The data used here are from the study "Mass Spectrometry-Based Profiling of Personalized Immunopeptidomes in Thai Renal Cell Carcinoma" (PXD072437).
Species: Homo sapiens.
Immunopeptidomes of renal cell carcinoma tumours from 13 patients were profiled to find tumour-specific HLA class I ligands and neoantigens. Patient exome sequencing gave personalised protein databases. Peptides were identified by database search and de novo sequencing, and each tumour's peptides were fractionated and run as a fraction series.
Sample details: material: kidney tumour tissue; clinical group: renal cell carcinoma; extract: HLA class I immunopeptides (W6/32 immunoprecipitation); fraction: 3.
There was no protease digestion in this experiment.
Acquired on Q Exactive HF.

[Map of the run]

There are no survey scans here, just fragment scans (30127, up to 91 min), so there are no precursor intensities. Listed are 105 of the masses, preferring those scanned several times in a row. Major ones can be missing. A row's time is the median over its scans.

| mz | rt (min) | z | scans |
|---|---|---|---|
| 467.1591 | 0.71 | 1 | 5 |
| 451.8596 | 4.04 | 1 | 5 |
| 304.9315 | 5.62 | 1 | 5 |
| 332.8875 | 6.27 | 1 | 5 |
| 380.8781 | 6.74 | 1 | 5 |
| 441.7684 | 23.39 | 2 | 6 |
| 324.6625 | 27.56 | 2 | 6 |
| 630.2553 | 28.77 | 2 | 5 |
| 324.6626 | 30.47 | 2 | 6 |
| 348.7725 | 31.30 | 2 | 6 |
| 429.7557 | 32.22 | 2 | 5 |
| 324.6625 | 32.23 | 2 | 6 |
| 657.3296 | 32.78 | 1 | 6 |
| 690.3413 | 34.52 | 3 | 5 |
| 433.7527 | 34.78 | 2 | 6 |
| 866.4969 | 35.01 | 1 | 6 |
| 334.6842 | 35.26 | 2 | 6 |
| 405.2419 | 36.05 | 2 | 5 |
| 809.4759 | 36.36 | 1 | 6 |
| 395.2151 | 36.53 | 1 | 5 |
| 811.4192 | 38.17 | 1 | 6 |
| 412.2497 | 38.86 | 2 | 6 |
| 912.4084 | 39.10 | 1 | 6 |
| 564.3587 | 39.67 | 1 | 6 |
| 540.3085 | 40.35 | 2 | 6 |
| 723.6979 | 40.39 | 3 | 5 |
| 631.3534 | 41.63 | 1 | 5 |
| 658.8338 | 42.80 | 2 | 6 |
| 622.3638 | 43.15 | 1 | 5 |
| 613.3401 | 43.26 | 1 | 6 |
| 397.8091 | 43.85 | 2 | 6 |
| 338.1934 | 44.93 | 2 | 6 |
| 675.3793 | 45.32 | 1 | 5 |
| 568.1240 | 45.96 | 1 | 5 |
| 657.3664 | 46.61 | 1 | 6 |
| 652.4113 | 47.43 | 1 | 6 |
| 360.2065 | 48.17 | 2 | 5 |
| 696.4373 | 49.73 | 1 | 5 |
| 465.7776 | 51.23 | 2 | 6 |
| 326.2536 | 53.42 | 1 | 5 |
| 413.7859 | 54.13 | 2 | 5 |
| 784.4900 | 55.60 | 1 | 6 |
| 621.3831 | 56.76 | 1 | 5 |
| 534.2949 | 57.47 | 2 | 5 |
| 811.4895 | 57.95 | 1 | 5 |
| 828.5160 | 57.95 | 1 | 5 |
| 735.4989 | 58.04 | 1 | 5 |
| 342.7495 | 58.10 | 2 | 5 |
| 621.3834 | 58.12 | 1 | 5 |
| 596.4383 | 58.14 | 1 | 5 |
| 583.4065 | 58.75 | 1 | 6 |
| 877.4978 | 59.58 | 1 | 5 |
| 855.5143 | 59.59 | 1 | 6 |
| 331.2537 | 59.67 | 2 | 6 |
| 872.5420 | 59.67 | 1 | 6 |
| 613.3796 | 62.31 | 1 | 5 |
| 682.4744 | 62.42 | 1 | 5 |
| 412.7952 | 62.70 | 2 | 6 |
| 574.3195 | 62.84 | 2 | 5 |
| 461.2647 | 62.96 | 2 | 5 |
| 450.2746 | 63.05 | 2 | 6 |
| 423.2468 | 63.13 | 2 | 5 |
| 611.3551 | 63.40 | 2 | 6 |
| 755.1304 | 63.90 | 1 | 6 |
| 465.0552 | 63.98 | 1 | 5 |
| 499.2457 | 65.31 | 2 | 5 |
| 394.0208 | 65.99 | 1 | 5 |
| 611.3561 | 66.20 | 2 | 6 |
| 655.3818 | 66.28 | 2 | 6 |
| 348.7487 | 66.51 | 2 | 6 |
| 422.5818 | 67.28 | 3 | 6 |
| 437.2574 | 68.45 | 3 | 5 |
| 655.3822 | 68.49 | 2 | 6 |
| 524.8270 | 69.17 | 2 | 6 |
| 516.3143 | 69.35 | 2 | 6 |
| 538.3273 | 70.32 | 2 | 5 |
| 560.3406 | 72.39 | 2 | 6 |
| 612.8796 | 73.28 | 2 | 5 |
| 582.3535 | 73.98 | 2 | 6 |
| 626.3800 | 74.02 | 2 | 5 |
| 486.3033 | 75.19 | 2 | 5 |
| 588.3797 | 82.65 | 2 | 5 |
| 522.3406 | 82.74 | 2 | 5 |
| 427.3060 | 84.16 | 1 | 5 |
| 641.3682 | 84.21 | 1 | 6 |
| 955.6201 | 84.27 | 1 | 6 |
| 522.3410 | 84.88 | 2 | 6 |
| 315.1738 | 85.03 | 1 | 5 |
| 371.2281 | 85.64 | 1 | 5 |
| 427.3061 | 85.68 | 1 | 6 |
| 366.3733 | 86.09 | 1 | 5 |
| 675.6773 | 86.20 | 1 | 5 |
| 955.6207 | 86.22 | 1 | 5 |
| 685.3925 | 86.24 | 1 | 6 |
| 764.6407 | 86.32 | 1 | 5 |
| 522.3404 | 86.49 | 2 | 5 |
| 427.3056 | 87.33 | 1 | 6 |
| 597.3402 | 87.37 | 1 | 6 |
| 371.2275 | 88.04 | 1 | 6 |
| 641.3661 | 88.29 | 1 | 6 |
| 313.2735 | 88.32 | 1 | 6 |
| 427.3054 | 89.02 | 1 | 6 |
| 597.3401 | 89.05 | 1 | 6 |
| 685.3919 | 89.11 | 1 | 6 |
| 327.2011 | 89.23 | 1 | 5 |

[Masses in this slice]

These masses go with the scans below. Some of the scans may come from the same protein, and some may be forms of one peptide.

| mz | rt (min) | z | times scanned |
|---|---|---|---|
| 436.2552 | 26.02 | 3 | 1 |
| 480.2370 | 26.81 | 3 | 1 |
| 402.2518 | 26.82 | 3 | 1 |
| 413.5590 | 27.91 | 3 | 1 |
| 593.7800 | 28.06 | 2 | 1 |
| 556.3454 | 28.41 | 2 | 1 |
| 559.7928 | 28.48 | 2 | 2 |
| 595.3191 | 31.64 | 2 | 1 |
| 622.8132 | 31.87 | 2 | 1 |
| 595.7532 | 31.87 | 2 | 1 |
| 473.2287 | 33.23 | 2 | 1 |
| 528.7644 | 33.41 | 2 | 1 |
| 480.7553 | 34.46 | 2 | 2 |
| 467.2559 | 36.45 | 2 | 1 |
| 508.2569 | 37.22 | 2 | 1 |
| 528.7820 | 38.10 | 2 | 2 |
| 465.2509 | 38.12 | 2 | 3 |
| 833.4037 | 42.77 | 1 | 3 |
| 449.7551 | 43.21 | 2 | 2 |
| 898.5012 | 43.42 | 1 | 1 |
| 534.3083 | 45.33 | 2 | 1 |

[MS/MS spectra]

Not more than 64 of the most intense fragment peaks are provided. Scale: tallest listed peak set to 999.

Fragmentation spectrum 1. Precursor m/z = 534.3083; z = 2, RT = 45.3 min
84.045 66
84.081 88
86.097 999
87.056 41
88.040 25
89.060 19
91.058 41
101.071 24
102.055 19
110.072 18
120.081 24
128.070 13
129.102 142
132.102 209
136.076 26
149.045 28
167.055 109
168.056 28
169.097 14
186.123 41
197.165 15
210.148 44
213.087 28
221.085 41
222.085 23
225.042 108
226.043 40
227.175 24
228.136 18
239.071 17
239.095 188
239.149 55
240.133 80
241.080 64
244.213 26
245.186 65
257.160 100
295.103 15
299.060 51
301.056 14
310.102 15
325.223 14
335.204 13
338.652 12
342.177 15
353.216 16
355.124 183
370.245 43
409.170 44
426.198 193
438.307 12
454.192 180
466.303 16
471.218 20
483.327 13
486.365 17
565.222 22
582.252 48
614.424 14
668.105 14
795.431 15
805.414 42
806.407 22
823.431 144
Proposed peptide: [Gln->pyro-Glu]-QENVQKIIL
Est. probability: 99%
From: Guanine nucleotide exchange factor C9orf72 (C9orf72, Q96LT7)
Interpreted peaks: 84.05 is a1, 84.08 is imm(K-NH3), 86.10 is imm(L/I), 87.06 is imm(N), 101.07 is imm(Q), 102.06 is imm(E), 132.10 is y1, 213.09 is a2, 227.18 is y2-H2O, 228.14 is internal VQ, 241.08 is b2, 245.19 is y2, 257.16 is internal QK, 342.18 is internal NVQ, 355.12 is b3, 370.25 is internal QKI, 426.20 is a4, 454.19 is b4, 471.22 is internal ENVQ, 483.33 is internal QKII, 486.37 is y4, 565.22 is b5-NH3, 582.25 is b5, 614.42 is y5, 795.43 is a7, 805.41 is b7-H2O, 806.41 is b7-NH3, 823.43 is b7

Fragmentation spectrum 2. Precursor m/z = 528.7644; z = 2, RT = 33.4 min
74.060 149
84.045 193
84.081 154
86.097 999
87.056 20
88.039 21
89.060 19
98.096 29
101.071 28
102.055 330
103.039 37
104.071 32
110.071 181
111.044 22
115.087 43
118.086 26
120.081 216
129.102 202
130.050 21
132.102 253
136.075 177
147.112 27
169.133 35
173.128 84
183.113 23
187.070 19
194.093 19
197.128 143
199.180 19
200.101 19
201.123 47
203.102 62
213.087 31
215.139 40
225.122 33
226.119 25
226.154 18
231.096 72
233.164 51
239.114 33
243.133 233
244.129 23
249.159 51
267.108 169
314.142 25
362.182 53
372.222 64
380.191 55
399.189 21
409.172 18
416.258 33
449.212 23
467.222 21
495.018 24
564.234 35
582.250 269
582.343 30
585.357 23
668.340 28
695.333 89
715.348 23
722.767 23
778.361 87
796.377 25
Proposed peptide: HELSDITEL
Est. probability: 99%
From: E3 ubiquitin-protein ligase PDZRN3 (PDZRN3, Q9UPQ7)
Interpreted peaks: 74.06 is imm(T), 84.05 is imm(E-H2O), 86.10 is imm(L/I), 88.04 is imm(D), 102.06 is imm(E), 110.07 is imm(H), 132.10 is y1, 173.13 is internal LS-CO, 183.11 is internal LS-H2O, 197.13 is internal IT-H2O, 201.12 is internal LS, 203.10 is internal TE-CO, 213.09 is internal TE-H2O, 215.14 is internal IT, 231.10 is internal TE, 239.11 is a2, 243.13 is y2-H2O, 267.11 is b2, 362.18 is b3-H2O, 380.19 is b3, 449.21 is b4-H2O, 467.22 is b4, 564.23 is b5-H2O, 582.25 is b5, 695.33 is b6, 796.38 is b7

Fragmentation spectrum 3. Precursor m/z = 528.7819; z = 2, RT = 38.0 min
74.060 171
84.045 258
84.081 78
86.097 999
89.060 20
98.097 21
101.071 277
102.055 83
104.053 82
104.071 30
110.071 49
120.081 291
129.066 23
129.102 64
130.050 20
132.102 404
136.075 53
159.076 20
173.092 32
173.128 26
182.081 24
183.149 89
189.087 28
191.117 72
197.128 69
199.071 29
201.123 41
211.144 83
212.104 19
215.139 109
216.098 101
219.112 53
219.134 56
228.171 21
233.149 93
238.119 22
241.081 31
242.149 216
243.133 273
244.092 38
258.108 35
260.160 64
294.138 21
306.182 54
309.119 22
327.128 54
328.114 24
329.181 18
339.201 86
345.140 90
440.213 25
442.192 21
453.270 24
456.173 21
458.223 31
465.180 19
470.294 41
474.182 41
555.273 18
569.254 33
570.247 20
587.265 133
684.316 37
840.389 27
Proposed peptide: IESQEPLQL
Est. probability: 99%
From: PH-interacting protein (PHIP, Q8WWQ0)
Interpreted peaks: 84.05 is imm(E-H2O), 86.10 is imm(L/I), 101.07 is imm(Q), 102.06 is imm(E), 132.10 is y1, 183.15 is internal PL-CO, 211.14 is internal PL, 215.14 is a2, 216.10 is internal SQ, 242.15 is y2-H2O, 243.13 is b2, 258.11 is internal QE, 260.16 is y2, 327.13 is internal ESQ-H2O, 339.20 is internal PLQ, 345.14 is internal ESQ, 440.21 is b4-H2O, 442.19 is internal SQEP, 453.27 is y4-NH3, 458.22 is b4, 470.29 is y4, 474.18 is internal ESQE, 569.25 is b5-H2O, 587.27 is b5, 684.32 is b6

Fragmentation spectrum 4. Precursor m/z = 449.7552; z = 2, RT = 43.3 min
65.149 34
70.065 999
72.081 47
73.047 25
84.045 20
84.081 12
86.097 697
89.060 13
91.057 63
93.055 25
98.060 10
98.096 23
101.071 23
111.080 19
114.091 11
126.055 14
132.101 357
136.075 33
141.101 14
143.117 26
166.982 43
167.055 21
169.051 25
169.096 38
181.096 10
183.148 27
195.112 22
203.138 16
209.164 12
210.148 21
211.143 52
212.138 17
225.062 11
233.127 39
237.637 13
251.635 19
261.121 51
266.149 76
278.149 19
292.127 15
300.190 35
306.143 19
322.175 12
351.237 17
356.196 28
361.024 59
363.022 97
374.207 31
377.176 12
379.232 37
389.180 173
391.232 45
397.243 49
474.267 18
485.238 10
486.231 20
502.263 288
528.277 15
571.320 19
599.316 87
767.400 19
Proposed peptide: LPYQPPAL
Est. probability: 99%
From: snRNA-activating protein complex subunit 4 (SNAPC4, Q5SXM2)
Interpreted peaks: 70.07 is imm(P), 84.05 is imm(Q-NH3), 86.10 is imm(L/I), 101.07 is imm(Q), 114.09 is y1-H2O, 132.10 is y1, 136.08 is imm(Y), 141.10 is internal PA-CO, 169.10 is internal PA, 183.15 is a2, 195.11 is internal PP, 203.14 is y2, 211.14 is b2, 233.13 is internal PY-CO, 261.12 is internal PY, 266.15 is internal PPA, 292.13 is internal YQ, 300.19 is y3, 356.20 is b3-H2O, 374.21 is b3, 379.23 is y4-H2O, 389.18 is internal PYQ, 397.24 is y4, 474.27 is a4, 485.24 is b4-NH3, 486.23 is internal PYQP, 502.26 is b4, 571.32 is a5, 599.32 is b5, 767.40 is b7

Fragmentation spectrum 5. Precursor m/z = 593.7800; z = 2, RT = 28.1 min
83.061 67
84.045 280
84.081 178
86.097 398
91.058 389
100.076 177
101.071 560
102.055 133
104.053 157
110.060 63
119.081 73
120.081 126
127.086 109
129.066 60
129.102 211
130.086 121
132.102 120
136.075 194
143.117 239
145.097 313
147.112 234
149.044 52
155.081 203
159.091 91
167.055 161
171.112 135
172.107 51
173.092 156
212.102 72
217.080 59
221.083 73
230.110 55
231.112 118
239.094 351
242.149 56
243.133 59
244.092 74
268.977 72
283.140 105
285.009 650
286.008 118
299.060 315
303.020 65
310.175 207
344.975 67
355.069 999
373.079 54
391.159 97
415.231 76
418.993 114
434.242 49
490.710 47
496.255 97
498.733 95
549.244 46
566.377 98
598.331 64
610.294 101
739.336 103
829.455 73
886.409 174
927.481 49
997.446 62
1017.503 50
Proposed peptide: ATQFENWYK
Est. probability: 99%
From: Beta-glucuronidase (GUSB, P08236)
Interpreted peaks: 84.05 is imm(E-H2O), 84.08 is imm(K-NH3), 101.07 is imm(Q), 102.06 is imm(E), 120.08 is imm(F), 129.10 is y1-H2O, 130.09 is y1-NH3, 136.08 is imm(Y), 145.10 is a2, 147.11 is y1, 155.08 is b2-H2O, 159.09 is imm(W), 173.09 is b2, 283.14 is b3-H2O, 310.18 is y2, 391.16 is internal FEN, 496.26 is y3, 498.73 is y7-H2O^2+, 610.29 is y4, 739.34 is y5, 886.41 is y6, 997.45 is y7-NH3

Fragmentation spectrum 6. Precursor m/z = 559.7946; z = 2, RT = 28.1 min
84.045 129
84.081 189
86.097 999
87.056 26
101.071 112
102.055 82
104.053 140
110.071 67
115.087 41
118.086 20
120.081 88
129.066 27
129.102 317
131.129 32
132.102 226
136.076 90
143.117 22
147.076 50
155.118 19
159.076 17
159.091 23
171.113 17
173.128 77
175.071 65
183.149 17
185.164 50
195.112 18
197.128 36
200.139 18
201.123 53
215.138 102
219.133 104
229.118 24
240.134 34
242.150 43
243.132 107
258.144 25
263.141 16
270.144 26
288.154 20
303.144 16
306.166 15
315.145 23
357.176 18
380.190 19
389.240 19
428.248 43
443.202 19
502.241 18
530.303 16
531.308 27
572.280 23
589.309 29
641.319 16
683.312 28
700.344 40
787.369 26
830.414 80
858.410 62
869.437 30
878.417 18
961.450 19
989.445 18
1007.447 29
Proposed peptide: KEWQQISSL
Est. probability: 99%
From: Calcium homeostasis modulator protein 6 (CALHM6, Q5R3K3)
Interpreted peaks: 84.05 is imm(E-H2O), 84.08 is imm(K-NH3), 86.10 is imm(L/I), 101.07 is imm(Q), 102.06 is imm(E), 132.10 is y1, 159.09 is imm(W), 201.12 is y2-H2O, 219.13 is y2, 240.13 is b2-H2O, 258.14 is b2, 288.15 is y3-H2O, 306.17 is y3, 443.20 is internal WQQ, 572.28 is b4, 683.31 is b5-NH3, 700.34 is b5

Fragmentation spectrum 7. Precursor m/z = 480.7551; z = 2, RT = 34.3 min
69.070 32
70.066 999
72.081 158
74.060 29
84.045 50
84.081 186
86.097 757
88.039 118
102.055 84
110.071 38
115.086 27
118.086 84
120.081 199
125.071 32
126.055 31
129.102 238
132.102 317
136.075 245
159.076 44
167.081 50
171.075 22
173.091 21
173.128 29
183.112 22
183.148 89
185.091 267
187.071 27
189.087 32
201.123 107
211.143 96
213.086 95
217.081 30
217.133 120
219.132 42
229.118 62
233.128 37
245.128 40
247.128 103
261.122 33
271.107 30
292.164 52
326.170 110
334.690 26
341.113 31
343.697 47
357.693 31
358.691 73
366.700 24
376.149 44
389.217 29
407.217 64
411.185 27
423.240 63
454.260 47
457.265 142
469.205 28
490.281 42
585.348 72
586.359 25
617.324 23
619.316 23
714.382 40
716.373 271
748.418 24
Proposed peptide: DPYKPLDI
Est. probability: 99%
From: Protein mono-ADP-ribosyltransferase PARP4 (PARP4, Q9UKK3)
Interpreted peaks: 70.07 is imm(P), 84.08 is imm(K-NH3), 86.10 is imm(L/I), 88.04 is a1, 132.10 is y1, 136.08 is imm(Y), 183.15 is internal PL-CO, 185.09 is a2, 211.14 is internal PL, 213.09 is b2, 229.12 is y2-H2O, 233.13 is internal PY-CO, 247.13 is y2, 261.12 is internal PY, 292.16 is internal YK, 326.17 is internal PLD, 357.69 is b6^2+, 376.15 is b3, 389.22 is internal PYK, 423.24 is y7^2+, 457.27 is y4, 714.38 is b6, 748.42 is y6

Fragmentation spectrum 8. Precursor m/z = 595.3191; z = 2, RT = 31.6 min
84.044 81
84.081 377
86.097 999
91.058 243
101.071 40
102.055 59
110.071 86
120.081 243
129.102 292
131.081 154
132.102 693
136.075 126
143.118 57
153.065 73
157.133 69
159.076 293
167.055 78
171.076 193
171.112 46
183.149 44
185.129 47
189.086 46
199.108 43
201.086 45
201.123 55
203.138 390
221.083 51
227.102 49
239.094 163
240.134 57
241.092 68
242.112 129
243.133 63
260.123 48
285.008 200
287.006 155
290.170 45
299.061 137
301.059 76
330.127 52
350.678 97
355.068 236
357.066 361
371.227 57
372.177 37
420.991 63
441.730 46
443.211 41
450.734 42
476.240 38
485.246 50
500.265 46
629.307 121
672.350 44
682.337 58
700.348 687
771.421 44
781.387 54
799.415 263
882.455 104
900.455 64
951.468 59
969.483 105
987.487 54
Proposed peptide: KELEEAVTSAL
Est. probability: 99%
From: Microtubule-actin cross-linking factor 1, isoforms 1/2/3/4/5 (MACF1, Q9UPN3)
Interpreted peaks: 84.04 is imm(E-H2O), 84.08 is imm(K-NH3), 86.10 is imm(L/I), 102.06 is imm(E), 131.08 is internal SA-CO, 132.10 is y1, 143.12 is internal AV-CO, 159.08 is internal SA, 171.08 is internal TS-H2O, 171.11 is internal AV, 185.13 is y2-H2O, 189.09 is internal TS, 201.09 is internal EA, 201.12 is internal VT, 203.14 is y2, 240.13 is b2-H2O, 242.11 is internal TSA-H2O, 243.13 is internal EL, 260.12 is internal TSA, 290.17 is y3, 330.13 is internal EEA, 350.68 is b6^2+, 371.23 is b3, 372.18 is internal ELE, 441.73 is b8-H2O^2+, 443.21 is internal LEEA, 450.73 is b8^2+, 485.25 is b9-H2O^2+, 500.27 is b4, 629.31 is b5, 672.35 is y7-H2O, 682.34 is b6-H2O, 700.35 is b6, 771.42 is a7, 799.42 is b7, 882.46 is b8-H2O, 900.46 is b8, 969.48 is b9-H2O, 987.49 is b9

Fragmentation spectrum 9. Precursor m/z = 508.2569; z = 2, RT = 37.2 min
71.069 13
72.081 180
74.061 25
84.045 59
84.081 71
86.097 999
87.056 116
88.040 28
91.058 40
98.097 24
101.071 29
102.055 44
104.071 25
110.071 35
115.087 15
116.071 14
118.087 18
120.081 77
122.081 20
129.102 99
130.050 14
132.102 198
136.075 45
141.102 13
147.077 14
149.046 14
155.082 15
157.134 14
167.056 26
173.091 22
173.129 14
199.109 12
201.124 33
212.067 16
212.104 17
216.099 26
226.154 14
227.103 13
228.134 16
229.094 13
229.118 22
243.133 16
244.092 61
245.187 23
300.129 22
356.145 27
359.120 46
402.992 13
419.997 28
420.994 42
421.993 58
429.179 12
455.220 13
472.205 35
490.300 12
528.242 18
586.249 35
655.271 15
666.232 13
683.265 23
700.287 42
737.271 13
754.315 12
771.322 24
Proposed peptide: NEDLNNAIL
Est. probability: 99%
From: TOM1-like protein 1 (TOM1L1, O75674)
Interpreted peaks: 84.05 is imm(E-H2O), 86.10 is imm(L/I), 87.06 is a1, 88.04 is imm(D), 102.06 is imm(E), 132.10 is y1, 201.12 is internal DL-CO, 216.10 is a2, 228.13 is internal LN, 229.09 is internal NN, 229.12 is internal DL, 244.09 is b2, 245.19 is y2, 300.13 is internal NNA, 359.12 is b3, 472.21 is b4, 586.25 is b5, 683.27 is b6-NH3, 700.29 is b6, 771.32 is b7

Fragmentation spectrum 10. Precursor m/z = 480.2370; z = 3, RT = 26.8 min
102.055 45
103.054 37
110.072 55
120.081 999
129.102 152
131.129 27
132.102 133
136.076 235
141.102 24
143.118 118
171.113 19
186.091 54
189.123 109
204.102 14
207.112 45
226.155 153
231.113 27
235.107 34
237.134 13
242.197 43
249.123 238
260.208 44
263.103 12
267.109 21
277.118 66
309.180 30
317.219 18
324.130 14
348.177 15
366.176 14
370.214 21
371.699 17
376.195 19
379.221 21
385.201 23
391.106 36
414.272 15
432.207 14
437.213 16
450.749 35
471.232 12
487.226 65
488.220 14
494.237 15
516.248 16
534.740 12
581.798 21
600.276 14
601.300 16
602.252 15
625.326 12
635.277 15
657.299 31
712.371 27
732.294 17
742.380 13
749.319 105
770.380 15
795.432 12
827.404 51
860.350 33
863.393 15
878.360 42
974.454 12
Proposed peptide: FEFDTRDNPKGL
Est. probability: 99%
From: WD repeat domain phosphoinositide-interacting protein 4 (WDR45, Q9Y484)
Interpreted peaks: 102.06 is imm(E), 120.08 is imm(F), 132.10 is y1, 171.11 is y2-H2O, 189.12 is y2, 226.16 is internal PK, 235.11 is internal FD-CO, 249.12 is a2, 263.10 is internal FD, 277.12 is b2, 317.22 is y3, 414.27 is y4, 450.75 is y8^2+, 487.23 is internal TRDN, 581.80 is y10^2+, 625.33 is y6-H2O

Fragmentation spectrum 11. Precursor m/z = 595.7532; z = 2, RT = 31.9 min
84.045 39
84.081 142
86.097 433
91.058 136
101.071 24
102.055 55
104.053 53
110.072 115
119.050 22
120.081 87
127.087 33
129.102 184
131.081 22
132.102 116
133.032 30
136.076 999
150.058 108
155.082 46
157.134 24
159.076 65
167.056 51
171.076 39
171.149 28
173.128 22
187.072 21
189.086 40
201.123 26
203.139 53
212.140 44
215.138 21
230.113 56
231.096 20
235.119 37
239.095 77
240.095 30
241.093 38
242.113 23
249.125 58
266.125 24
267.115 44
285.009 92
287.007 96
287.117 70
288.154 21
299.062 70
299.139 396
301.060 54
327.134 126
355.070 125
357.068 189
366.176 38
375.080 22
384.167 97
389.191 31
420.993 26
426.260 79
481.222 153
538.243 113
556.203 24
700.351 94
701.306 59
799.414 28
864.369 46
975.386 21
Proposed peptide: YYYYGPPHM
Est. probability: 99%
From: Heterogeneous nuclear ribonucleoprotein Q (SYNCRIP, O60506)
Interpreted peaks: 104.05 is imm(M), 110.07 is imm(H), 127.09 is internal GP-CO, 136.08 is imm(Y), 150.06 is y1, 155.08 is internal GP, 235.12 is internal PH, 287.12 is y2, 299.14 is a2, 327.13 is b2, 384.17 is y3, 389.19 is internal GPPH, 481.22 is y4, 538.24 is y5, 701.31 is y6, 864.37 is y7

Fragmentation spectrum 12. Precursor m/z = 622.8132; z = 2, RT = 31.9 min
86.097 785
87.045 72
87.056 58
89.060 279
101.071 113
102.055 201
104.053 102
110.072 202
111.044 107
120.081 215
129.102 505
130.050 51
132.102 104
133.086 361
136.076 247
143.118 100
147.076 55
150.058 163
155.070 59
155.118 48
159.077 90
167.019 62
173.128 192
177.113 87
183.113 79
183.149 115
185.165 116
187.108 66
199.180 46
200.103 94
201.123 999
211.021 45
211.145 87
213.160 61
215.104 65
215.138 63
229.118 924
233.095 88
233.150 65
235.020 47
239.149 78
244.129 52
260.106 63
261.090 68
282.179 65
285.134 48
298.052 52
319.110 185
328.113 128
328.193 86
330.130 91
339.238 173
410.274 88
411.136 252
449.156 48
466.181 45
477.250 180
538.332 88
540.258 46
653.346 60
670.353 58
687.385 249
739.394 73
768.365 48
Proposed peptide: VEVDDPLKAQM
Est. probability: 90%
From: SWI/SNF-related matrix-associated actin-dependent regulator of chromatin subfamily D member 2 (SMARCD2, Q92925)
Interpreted peaks: 86.10 is imm(L/I), 101.07 is imm(Q), 102.06 is imm(E), 104.05 is imm(M), 150.06 is y1, 201.12 is a2, 229.12 is b2, 260.11 is y2-H2O, 261.09 is y2-NH3, 328.11 is internal DDP, 330.13 is internal VDD, 339.24 is internal PLK, 410.27 is internal PLKA, 477.25 is y4, 538.33 is internal PLKAQ, 670.35 is y6-NH3, 687.39 is y6

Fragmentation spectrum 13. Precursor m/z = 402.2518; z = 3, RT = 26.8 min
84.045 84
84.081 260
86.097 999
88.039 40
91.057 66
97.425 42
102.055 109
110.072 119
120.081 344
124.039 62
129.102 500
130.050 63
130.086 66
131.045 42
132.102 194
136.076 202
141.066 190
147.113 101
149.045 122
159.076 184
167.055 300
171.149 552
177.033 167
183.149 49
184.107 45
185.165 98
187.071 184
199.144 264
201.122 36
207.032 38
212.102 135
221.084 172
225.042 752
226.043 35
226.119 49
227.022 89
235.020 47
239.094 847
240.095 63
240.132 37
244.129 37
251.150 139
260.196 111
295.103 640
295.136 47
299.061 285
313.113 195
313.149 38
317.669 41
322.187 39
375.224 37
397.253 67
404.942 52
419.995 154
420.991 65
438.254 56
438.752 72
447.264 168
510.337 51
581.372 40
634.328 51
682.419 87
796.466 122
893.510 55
Proposed peptide: VVLPNTALHLK
Est. probability: 99%
From: Major vault protein (MVP, Q14764)
Interpreted peaks: 84.08 is imm(K-NH3), 86.10 is imm(L/I), 110.07 is imm(H), 129.10 is y1-H2O, 130.09 is y1-NH3, 147.11 is y1, 171.15 is a2, 199.14 is b2, 260.20 is y2, 295.14 is internal PNT-H2O, 313.15 is internal PNT, 322.19 is internal ALH, 397.25 is y3, 438.25 is y8-H2O^2+, 438.75 is y8-NH3^2+, 447.26 is y8^2+, 510.34 is y4, 581.37 is y5, 634.33 is internal PNTALH, 682.42 is y6, 796.47 is y7, 893.51 is y8

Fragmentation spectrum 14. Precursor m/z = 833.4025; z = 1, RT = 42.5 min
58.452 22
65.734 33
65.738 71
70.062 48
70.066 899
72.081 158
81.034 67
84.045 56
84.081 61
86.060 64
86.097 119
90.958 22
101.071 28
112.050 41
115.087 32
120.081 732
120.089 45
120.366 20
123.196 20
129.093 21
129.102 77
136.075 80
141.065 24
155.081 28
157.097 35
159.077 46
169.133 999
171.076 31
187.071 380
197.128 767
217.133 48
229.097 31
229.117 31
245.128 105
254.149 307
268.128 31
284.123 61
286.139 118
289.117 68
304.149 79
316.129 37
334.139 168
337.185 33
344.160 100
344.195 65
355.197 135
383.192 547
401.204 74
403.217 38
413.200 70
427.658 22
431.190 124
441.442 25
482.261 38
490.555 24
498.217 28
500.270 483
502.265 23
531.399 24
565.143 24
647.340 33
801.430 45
Proposed peptide: DAFPVGEV
Est. probability: 98%
From: DNA topoisomerase 3-beta-1 (TOP3B, O95985)
Interpreted peaks: 70.07 is imm(P), 72.08 is imm(V), 84.05 is imm(E-H2O), 120.08 is imm(F), 159.08 is a2, 187.07 is b2, 229.12 is y2-H2O, 254.15 is internal PVG, 286.14 is y3-H2O, 304.15 is y3, 334.14 is b3, 344.20 is internal FPV, 383.19 is internal PVGE, 403.22 is y4, 431.19 is b4, 482.26 is y5-H2O, 500.27 is y5, 647.34 is y6

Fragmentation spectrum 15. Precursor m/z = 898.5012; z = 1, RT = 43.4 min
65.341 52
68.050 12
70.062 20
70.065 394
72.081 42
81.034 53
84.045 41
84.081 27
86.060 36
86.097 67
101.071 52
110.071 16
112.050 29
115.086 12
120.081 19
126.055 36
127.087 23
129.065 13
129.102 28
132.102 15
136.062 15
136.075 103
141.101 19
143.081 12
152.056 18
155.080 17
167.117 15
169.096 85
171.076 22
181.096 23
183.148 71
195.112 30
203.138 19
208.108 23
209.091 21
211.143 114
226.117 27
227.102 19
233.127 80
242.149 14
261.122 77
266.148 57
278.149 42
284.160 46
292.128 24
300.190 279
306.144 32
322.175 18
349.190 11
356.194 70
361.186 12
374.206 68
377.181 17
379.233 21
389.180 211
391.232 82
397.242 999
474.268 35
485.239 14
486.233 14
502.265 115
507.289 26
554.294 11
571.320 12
Same neutral mass as scan 4, at another charge and at about the same time. Shared peaks include scan 4's b2, b3, b4, y1, y2, y3 and y4.
Proposed peptide: LPYQPPAL
Est. probability: 99%
From: snRNA-activating protein complex subunit 4 (SNAPC4, Q5SXM2)
Interpreted peaks: 70.07 is imm(P), 84.05 is imm(Q-NH3), 86.10 is imm(L/I), 101.07 is imm(Q), 132.10 is y1, 136.08 is imm(Y), 141.10 is internal PA-CO, 167.12 is internal PP-CO, 169.10 is internal PA, 183.15 is a2, 195.11 is internal PP, 203.14 is y2, 211.14 is b2, 226.12 is internal QP, 233.13 is internal PY-CO, 261.12 is internal PY, 266.15 is internal PPA, 292.13 is internal YQ, 300.19 is y3, 374.21 is b3, 379.23 is y4-H2O, 389.18 is internal PYQ, 397.24 is y4, 474.27 is a4, 485.24 is b4-NH3, 486.23 is internal PYQP, 502.27 is b4

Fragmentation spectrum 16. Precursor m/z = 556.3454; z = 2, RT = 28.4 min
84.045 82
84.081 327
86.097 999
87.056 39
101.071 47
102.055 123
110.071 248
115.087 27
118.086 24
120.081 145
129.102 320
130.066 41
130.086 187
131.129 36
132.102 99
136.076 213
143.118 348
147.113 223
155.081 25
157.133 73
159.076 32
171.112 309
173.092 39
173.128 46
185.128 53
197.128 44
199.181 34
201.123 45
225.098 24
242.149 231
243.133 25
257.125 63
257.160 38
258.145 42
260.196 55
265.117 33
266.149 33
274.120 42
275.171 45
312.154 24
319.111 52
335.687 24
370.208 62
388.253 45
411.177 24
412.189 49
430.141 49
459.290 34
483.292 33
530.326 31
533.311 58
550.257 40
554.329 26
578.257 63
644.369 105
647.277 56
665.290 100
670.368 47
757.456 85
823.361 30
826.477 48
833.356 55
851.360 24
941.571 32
Proposed peptide: AVALINAAIQK
Est. probability: 99%
From: Ras GTPase-activating-like protein IQGAP1 (IQGAP1, P46940)
Interpreted peaks: 84.05 is imm(Q-NH3), 84.08 is imm(K-NH3), 86.10 is imm(L/I), 87.06 is imm(N), 101.07 is imm(Q), 129.10 is y1-H2O, 130.09 is y1-NH3, 143.12 is a2, 147.11 is y1, 157.13 is internal AL-CO, 171.11 is b2, 185.13 is internal AL, 242.15 is b3, 257.13 is internal NAA, 257.16 is y2-H2O, 258.15 is y2-NH3, 275.17 is y2, 370.21 is internal INAA, 388.25 is y3, 459.29 is y4, 530.33 is y5, 644.37 is y6, 757.46 is y7, 941.57 is y9

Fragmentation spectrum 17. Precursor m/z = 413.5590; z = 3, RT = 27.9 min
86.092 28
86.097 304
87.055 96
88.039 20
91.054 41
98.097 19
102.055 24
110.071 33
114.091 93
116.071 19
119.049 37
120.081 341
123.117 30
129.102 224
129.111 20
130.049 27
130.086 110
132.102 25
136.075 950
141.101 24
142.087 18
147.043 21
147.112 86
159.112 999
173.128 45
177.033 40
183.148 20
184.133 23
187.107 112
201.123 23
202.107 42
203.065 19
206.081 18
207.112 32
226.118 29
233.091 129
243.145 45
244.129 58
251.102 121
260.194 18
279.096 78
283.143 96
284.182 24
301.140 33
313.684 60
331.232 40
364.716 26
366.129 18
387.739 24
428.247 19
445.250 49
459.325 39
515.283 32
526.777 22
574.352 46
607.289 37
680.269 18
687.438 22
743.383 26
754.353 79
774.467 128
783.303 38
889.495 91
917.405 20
Proposed peptide: SVYDSLDKALK
Est. probability: 99%
From: Serine/threonine-protein kinase A-Raf (ARAF, P10398)
Interpreted peaks: 86.10 is imm(L/I), 88.04 is imm(D), 129.10 is y1-H2O, 130.09 is y1-NH3, 136.08 is imm(Y), 147.11 is y1, 159.11 is a2, 173.13 is internal SL-CO, 187.11 is b2, 201.12 is internal SL, 203.07 is internal DS, 244.13 is internal DK, 251.10 is internal YD-CO, 260.19 is y2, 279.10 is internal YD, 331.23 is y3, 366.13 is internal YDS, 387.74 is y7^2+, 428.25 is internal LDKA, 445.25 is y8^2+, 459.33 is y4, 526.78 is y9^2+, 574.35 is y5, 687.44 is y6, 774.47 is y7, 889.50 is y8

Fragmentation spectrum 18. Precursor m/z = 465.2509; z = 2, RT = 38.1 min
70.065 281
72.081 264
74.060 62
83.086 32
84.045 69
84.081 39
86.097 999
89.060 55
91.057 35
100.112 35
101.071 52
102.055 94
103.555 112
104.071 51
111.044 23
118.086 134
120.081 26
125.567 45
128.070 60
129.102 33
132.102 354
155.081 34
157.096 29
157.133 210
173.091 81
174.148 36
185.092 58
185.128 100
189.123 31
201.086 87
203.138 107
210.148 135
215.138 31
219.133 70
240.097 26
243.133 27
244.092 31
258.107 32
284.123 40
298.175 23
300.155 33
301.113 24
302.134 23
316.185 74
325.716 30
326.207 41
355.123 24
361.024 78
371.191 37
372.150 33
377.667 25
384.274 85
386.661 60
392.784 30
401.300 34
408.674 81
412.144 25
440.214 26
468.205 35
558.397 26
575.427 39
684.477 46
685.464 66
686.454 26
Proposed peptide: LEQGDALAL
Est. probability: 85%
From: Ras GTPase-activating-like protein IQGAP1 (IQGAP1, P46940)
Interpreted peaks: 84.05 is imm(E-H2O), 86.10 is imm(L/I), 101.07 is imm(Q), 102.06 is imm(E), 132.10 is y1, 185.13 is y2-H2O, 203.14 is y2, 215.14 is a2, 243.13 is b2, 244.09 is internal GDA, 300.16 is internal DAL, 301.11 is internal QGD, 371.19 is b3, 372.15 is internal QGDA

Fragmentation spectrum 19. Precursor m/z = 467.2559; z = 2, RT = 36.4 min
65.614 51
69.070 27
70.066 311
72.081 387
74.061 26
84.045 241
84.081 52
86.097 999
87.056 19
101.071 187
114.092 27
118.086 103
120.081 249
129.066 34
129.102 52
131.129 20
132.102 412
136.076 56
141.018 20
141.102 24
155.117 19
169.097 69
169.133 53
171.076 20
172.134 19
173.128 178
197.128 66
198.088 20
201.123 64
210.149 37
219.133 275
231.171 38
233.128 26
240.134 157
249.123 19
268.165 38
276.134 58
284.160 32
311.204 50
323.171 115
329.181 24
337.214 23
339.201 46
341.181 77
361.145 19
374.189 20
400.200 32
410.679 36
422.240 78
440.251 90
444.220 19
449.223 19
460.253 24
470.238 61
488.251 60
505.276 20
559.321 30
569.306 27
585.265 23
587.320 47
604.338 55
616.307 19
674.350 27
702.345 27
Proposed peptide: VPAATFQSI
Est. probability: 99%
From: E1A-binding protein p400 (EP400, Q96L91)
Interpreted peaks: 70.07 is imm(P), 72.08 is imm(V), 74.06 is imm(T), 84.05 is imm(Q-NH3), 86.10 is imm(L/I), 101.07 is imm(Q), 114.09 is y1-H2O, 120.08 is imm(F), 132.10 is y1, 141.10 is internal PA-CO, 169.10 is internal PA, 169.13 is a2, 197.13 is b2, 201.12 is y2-H2O, 219.13 is y2, 240.13 is internal PAA, 249.12 is internal TF, 268.17 is b3, 276.13 is internal FQ, 329.18 is y3-H2O, 339.20 is b4, 341.18 is internal PAAT, 422.24 is b5-H2O, 440.25 is b5, 488.25 is internal PAATF, 559.32 is a6, 569.31 is b6-H2O, 587.32 is b6, 616.31 is internal PAATFQ

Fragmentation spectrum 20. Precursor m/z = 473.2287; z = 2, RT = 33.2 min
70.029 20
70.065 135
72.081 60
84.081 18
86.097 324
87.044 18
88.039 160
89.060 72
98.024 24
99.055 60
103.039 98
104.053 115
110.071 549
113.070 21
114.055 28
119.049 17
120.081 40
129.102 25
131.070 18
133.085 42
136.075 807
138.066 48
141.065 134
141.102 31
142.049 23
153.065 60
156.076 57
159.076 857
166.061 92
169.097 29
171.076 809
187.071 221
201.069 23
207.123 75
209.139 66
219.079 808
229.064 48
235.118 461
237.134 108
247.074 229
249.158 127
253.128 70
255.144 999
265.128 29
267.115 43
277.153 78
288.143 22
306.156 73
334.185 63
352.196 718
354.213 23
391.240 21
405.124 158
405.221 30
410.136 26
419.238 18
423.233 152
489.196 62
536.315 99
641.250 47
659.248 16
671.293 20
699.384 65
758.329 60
Proposed peptide: DMYLAPHV
Est. probability: 99%
From: COP9 signalosome complex subunit 1 (GPS1, Q13098)
Interpreted peaks: 70.07 is imm(P), 72.08 is imm(V), 86.10 is imm(L/I), 88.04 is a1, 104.05 is imm(M), 110.07 is imm(H), 136.08 is imm(Y), 141.10 is internal AP-CO, 169.10 is internal AP, 207.12 is internal PH-CO, 219.08 is a2, 229.06 is b2-H2O, 235.12 is internal PH, 237.13 is y2-H2O, 247.07 is b2, 249.16 is internal YL-CO, 255.14 is y2, 277.15 is internal YL, 306.16 is internal APH, 334.19 is y3-H2O, 352.20 is y3, 405.22 is y4-H2O, 410.14 is b3, 419.24 is internal LAPH, 423.23 is y4, 536.32 is y5, 699.38 is y6

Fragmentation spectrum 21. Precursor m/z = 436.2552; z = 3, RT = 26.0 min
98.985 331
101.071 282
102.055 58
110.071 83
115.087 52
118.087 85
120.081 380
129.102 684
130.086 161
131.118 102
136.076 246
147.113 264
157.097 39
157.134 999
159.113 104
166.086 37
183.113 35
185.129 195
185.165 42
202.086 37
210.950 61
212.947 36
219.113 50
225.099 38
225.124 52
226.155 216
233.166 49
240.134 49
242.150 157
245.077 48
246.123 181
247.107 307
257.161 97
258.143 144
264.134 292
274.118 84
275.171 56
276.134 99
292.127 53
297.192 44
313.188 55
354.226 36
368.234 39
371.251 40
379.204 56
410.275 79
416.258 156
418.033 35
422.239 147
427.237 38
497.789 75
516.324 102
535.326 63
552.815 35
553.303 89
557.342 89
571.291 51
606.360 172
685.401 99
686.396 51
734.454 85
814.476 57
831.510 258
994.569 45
Proposed peptide: ALQYPKAIFQK
Est. probability: 99%
From: Serine/threonine-protein kinase SMG1 (SMG1, Q96Q15)
Interpreted peaks: 101.07 is imm(Q), 120.08 is imm(F), 129.10 is y1-H2O, 130.09 is y1-NH3, 136.08 is imm(Y), 147.11 is y1, 157.13 is a2, 185.13 is b2, 226.16 is internal PK, 242.15 is internal LQ, 257.16 is y2-H2O, 258.14 is y2-NH3, 264.13 is internal QY-CO, 275.17 is y2, 276.13 is internal FQ, 292.13 is internal QY, 297.19 is internal PKA, 313.19 is b3, 410.28 is internal PKAI, 416.26 is y7^2+, 422.24 is y3, 497.79 is y8^2+, 535.33 is y4, 553.30 is y9-NH3^2+, 557.34 is internal PKAIF, 606.36 is y5, 685.40 is internal PKAIFQ, 734.45 is y6, 814.48 is y7-NH3, 831.51 is y7, 994.57 is y8

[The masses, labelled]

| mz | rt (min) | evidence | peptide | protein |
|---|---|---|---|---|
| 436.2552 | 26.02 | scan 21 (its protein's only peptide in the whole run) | ALQYPKAIFQK | SMG1 (rests on one peptide) |
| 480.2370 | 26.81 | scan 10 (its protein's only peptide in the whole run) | FEFDTRDNPKGL | WDR45 (rests on one peptide) |
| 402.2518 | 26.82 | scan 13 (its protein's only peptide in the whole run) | VVLPNTALHLK | MVP (rests on one peptide) |
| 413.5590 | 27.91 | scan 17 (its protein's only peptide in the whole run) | SVYDSLDKALK | ARAF (rests on one peptide) |
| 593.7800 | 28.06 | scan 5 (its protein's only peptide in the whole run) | ATQFENWYK | GUSB (rests on one peptide) |
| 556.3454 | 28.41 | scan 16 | AVALINAAIQK | IQGAP1 |
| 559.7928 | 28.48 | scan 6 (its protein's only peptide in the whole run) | KEWQQISSL | CALHM6 (rests on one peptide) |
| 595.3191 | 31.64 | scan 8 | KELEEAVTSAL | MACF1 |
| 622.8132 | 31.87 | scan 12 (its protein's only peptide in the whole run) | VEVDDPLKAQM | SMARCD2 (rests on one peptide) |
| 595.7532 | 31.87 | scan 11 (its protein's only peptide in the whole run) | YYYYGPPHM | SYNCRIP (rests on one peptide) |
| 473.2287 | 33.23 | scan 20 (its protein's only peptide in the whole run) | DMYLAPHV | GPS1 (rests on one peptide) |
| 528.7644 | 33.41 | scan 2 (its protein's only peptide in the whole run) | HELSDITEL | PDZRN3 (rests on one peptide) |
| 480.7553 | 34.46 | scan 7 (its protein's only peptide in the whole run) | DPYKPLDI | PARP4 (rests on one peptide) |
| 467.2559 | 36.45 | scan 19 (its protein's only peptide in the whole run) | VPAATFQSI | EP400 (rests on one peptide) |
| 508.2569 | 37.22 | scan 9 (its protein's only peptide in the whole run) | NEDLNNAIL | TOM1L1 (rests on one peptide) |
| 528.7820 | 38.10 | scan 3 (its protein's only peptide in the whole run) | IESQEPLQL | PHIP (rests on one peptide) |
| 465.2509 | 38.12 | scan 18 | LEQGDALAL | IQGAP1 |
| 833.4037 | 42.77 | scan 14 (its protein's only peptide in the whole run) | DAFPVGEV | TOP3B (rests on one peptide) |
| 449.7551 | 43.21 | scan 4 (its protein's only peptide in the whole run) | LPYQPPAL | SNAPC4 (rests on one peptide) |
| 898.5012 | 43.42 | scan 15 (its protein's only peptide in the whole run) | LPYQPPAL | SNAPC4 (rests on one peptide) |
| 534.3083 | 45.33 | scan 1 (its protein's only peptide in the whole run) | [Gln->pyro-Glu]-QENVQKIIL | C9orf72 (rests on one peptide) |

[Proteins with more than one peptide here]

- Scans 16 and 18: 2 peptides of Ras GTPase-activating-like protein IQGAP1 (IQGAP1, P46940). These scans cover residues 316-324 and 391-401 of its 1657 residues.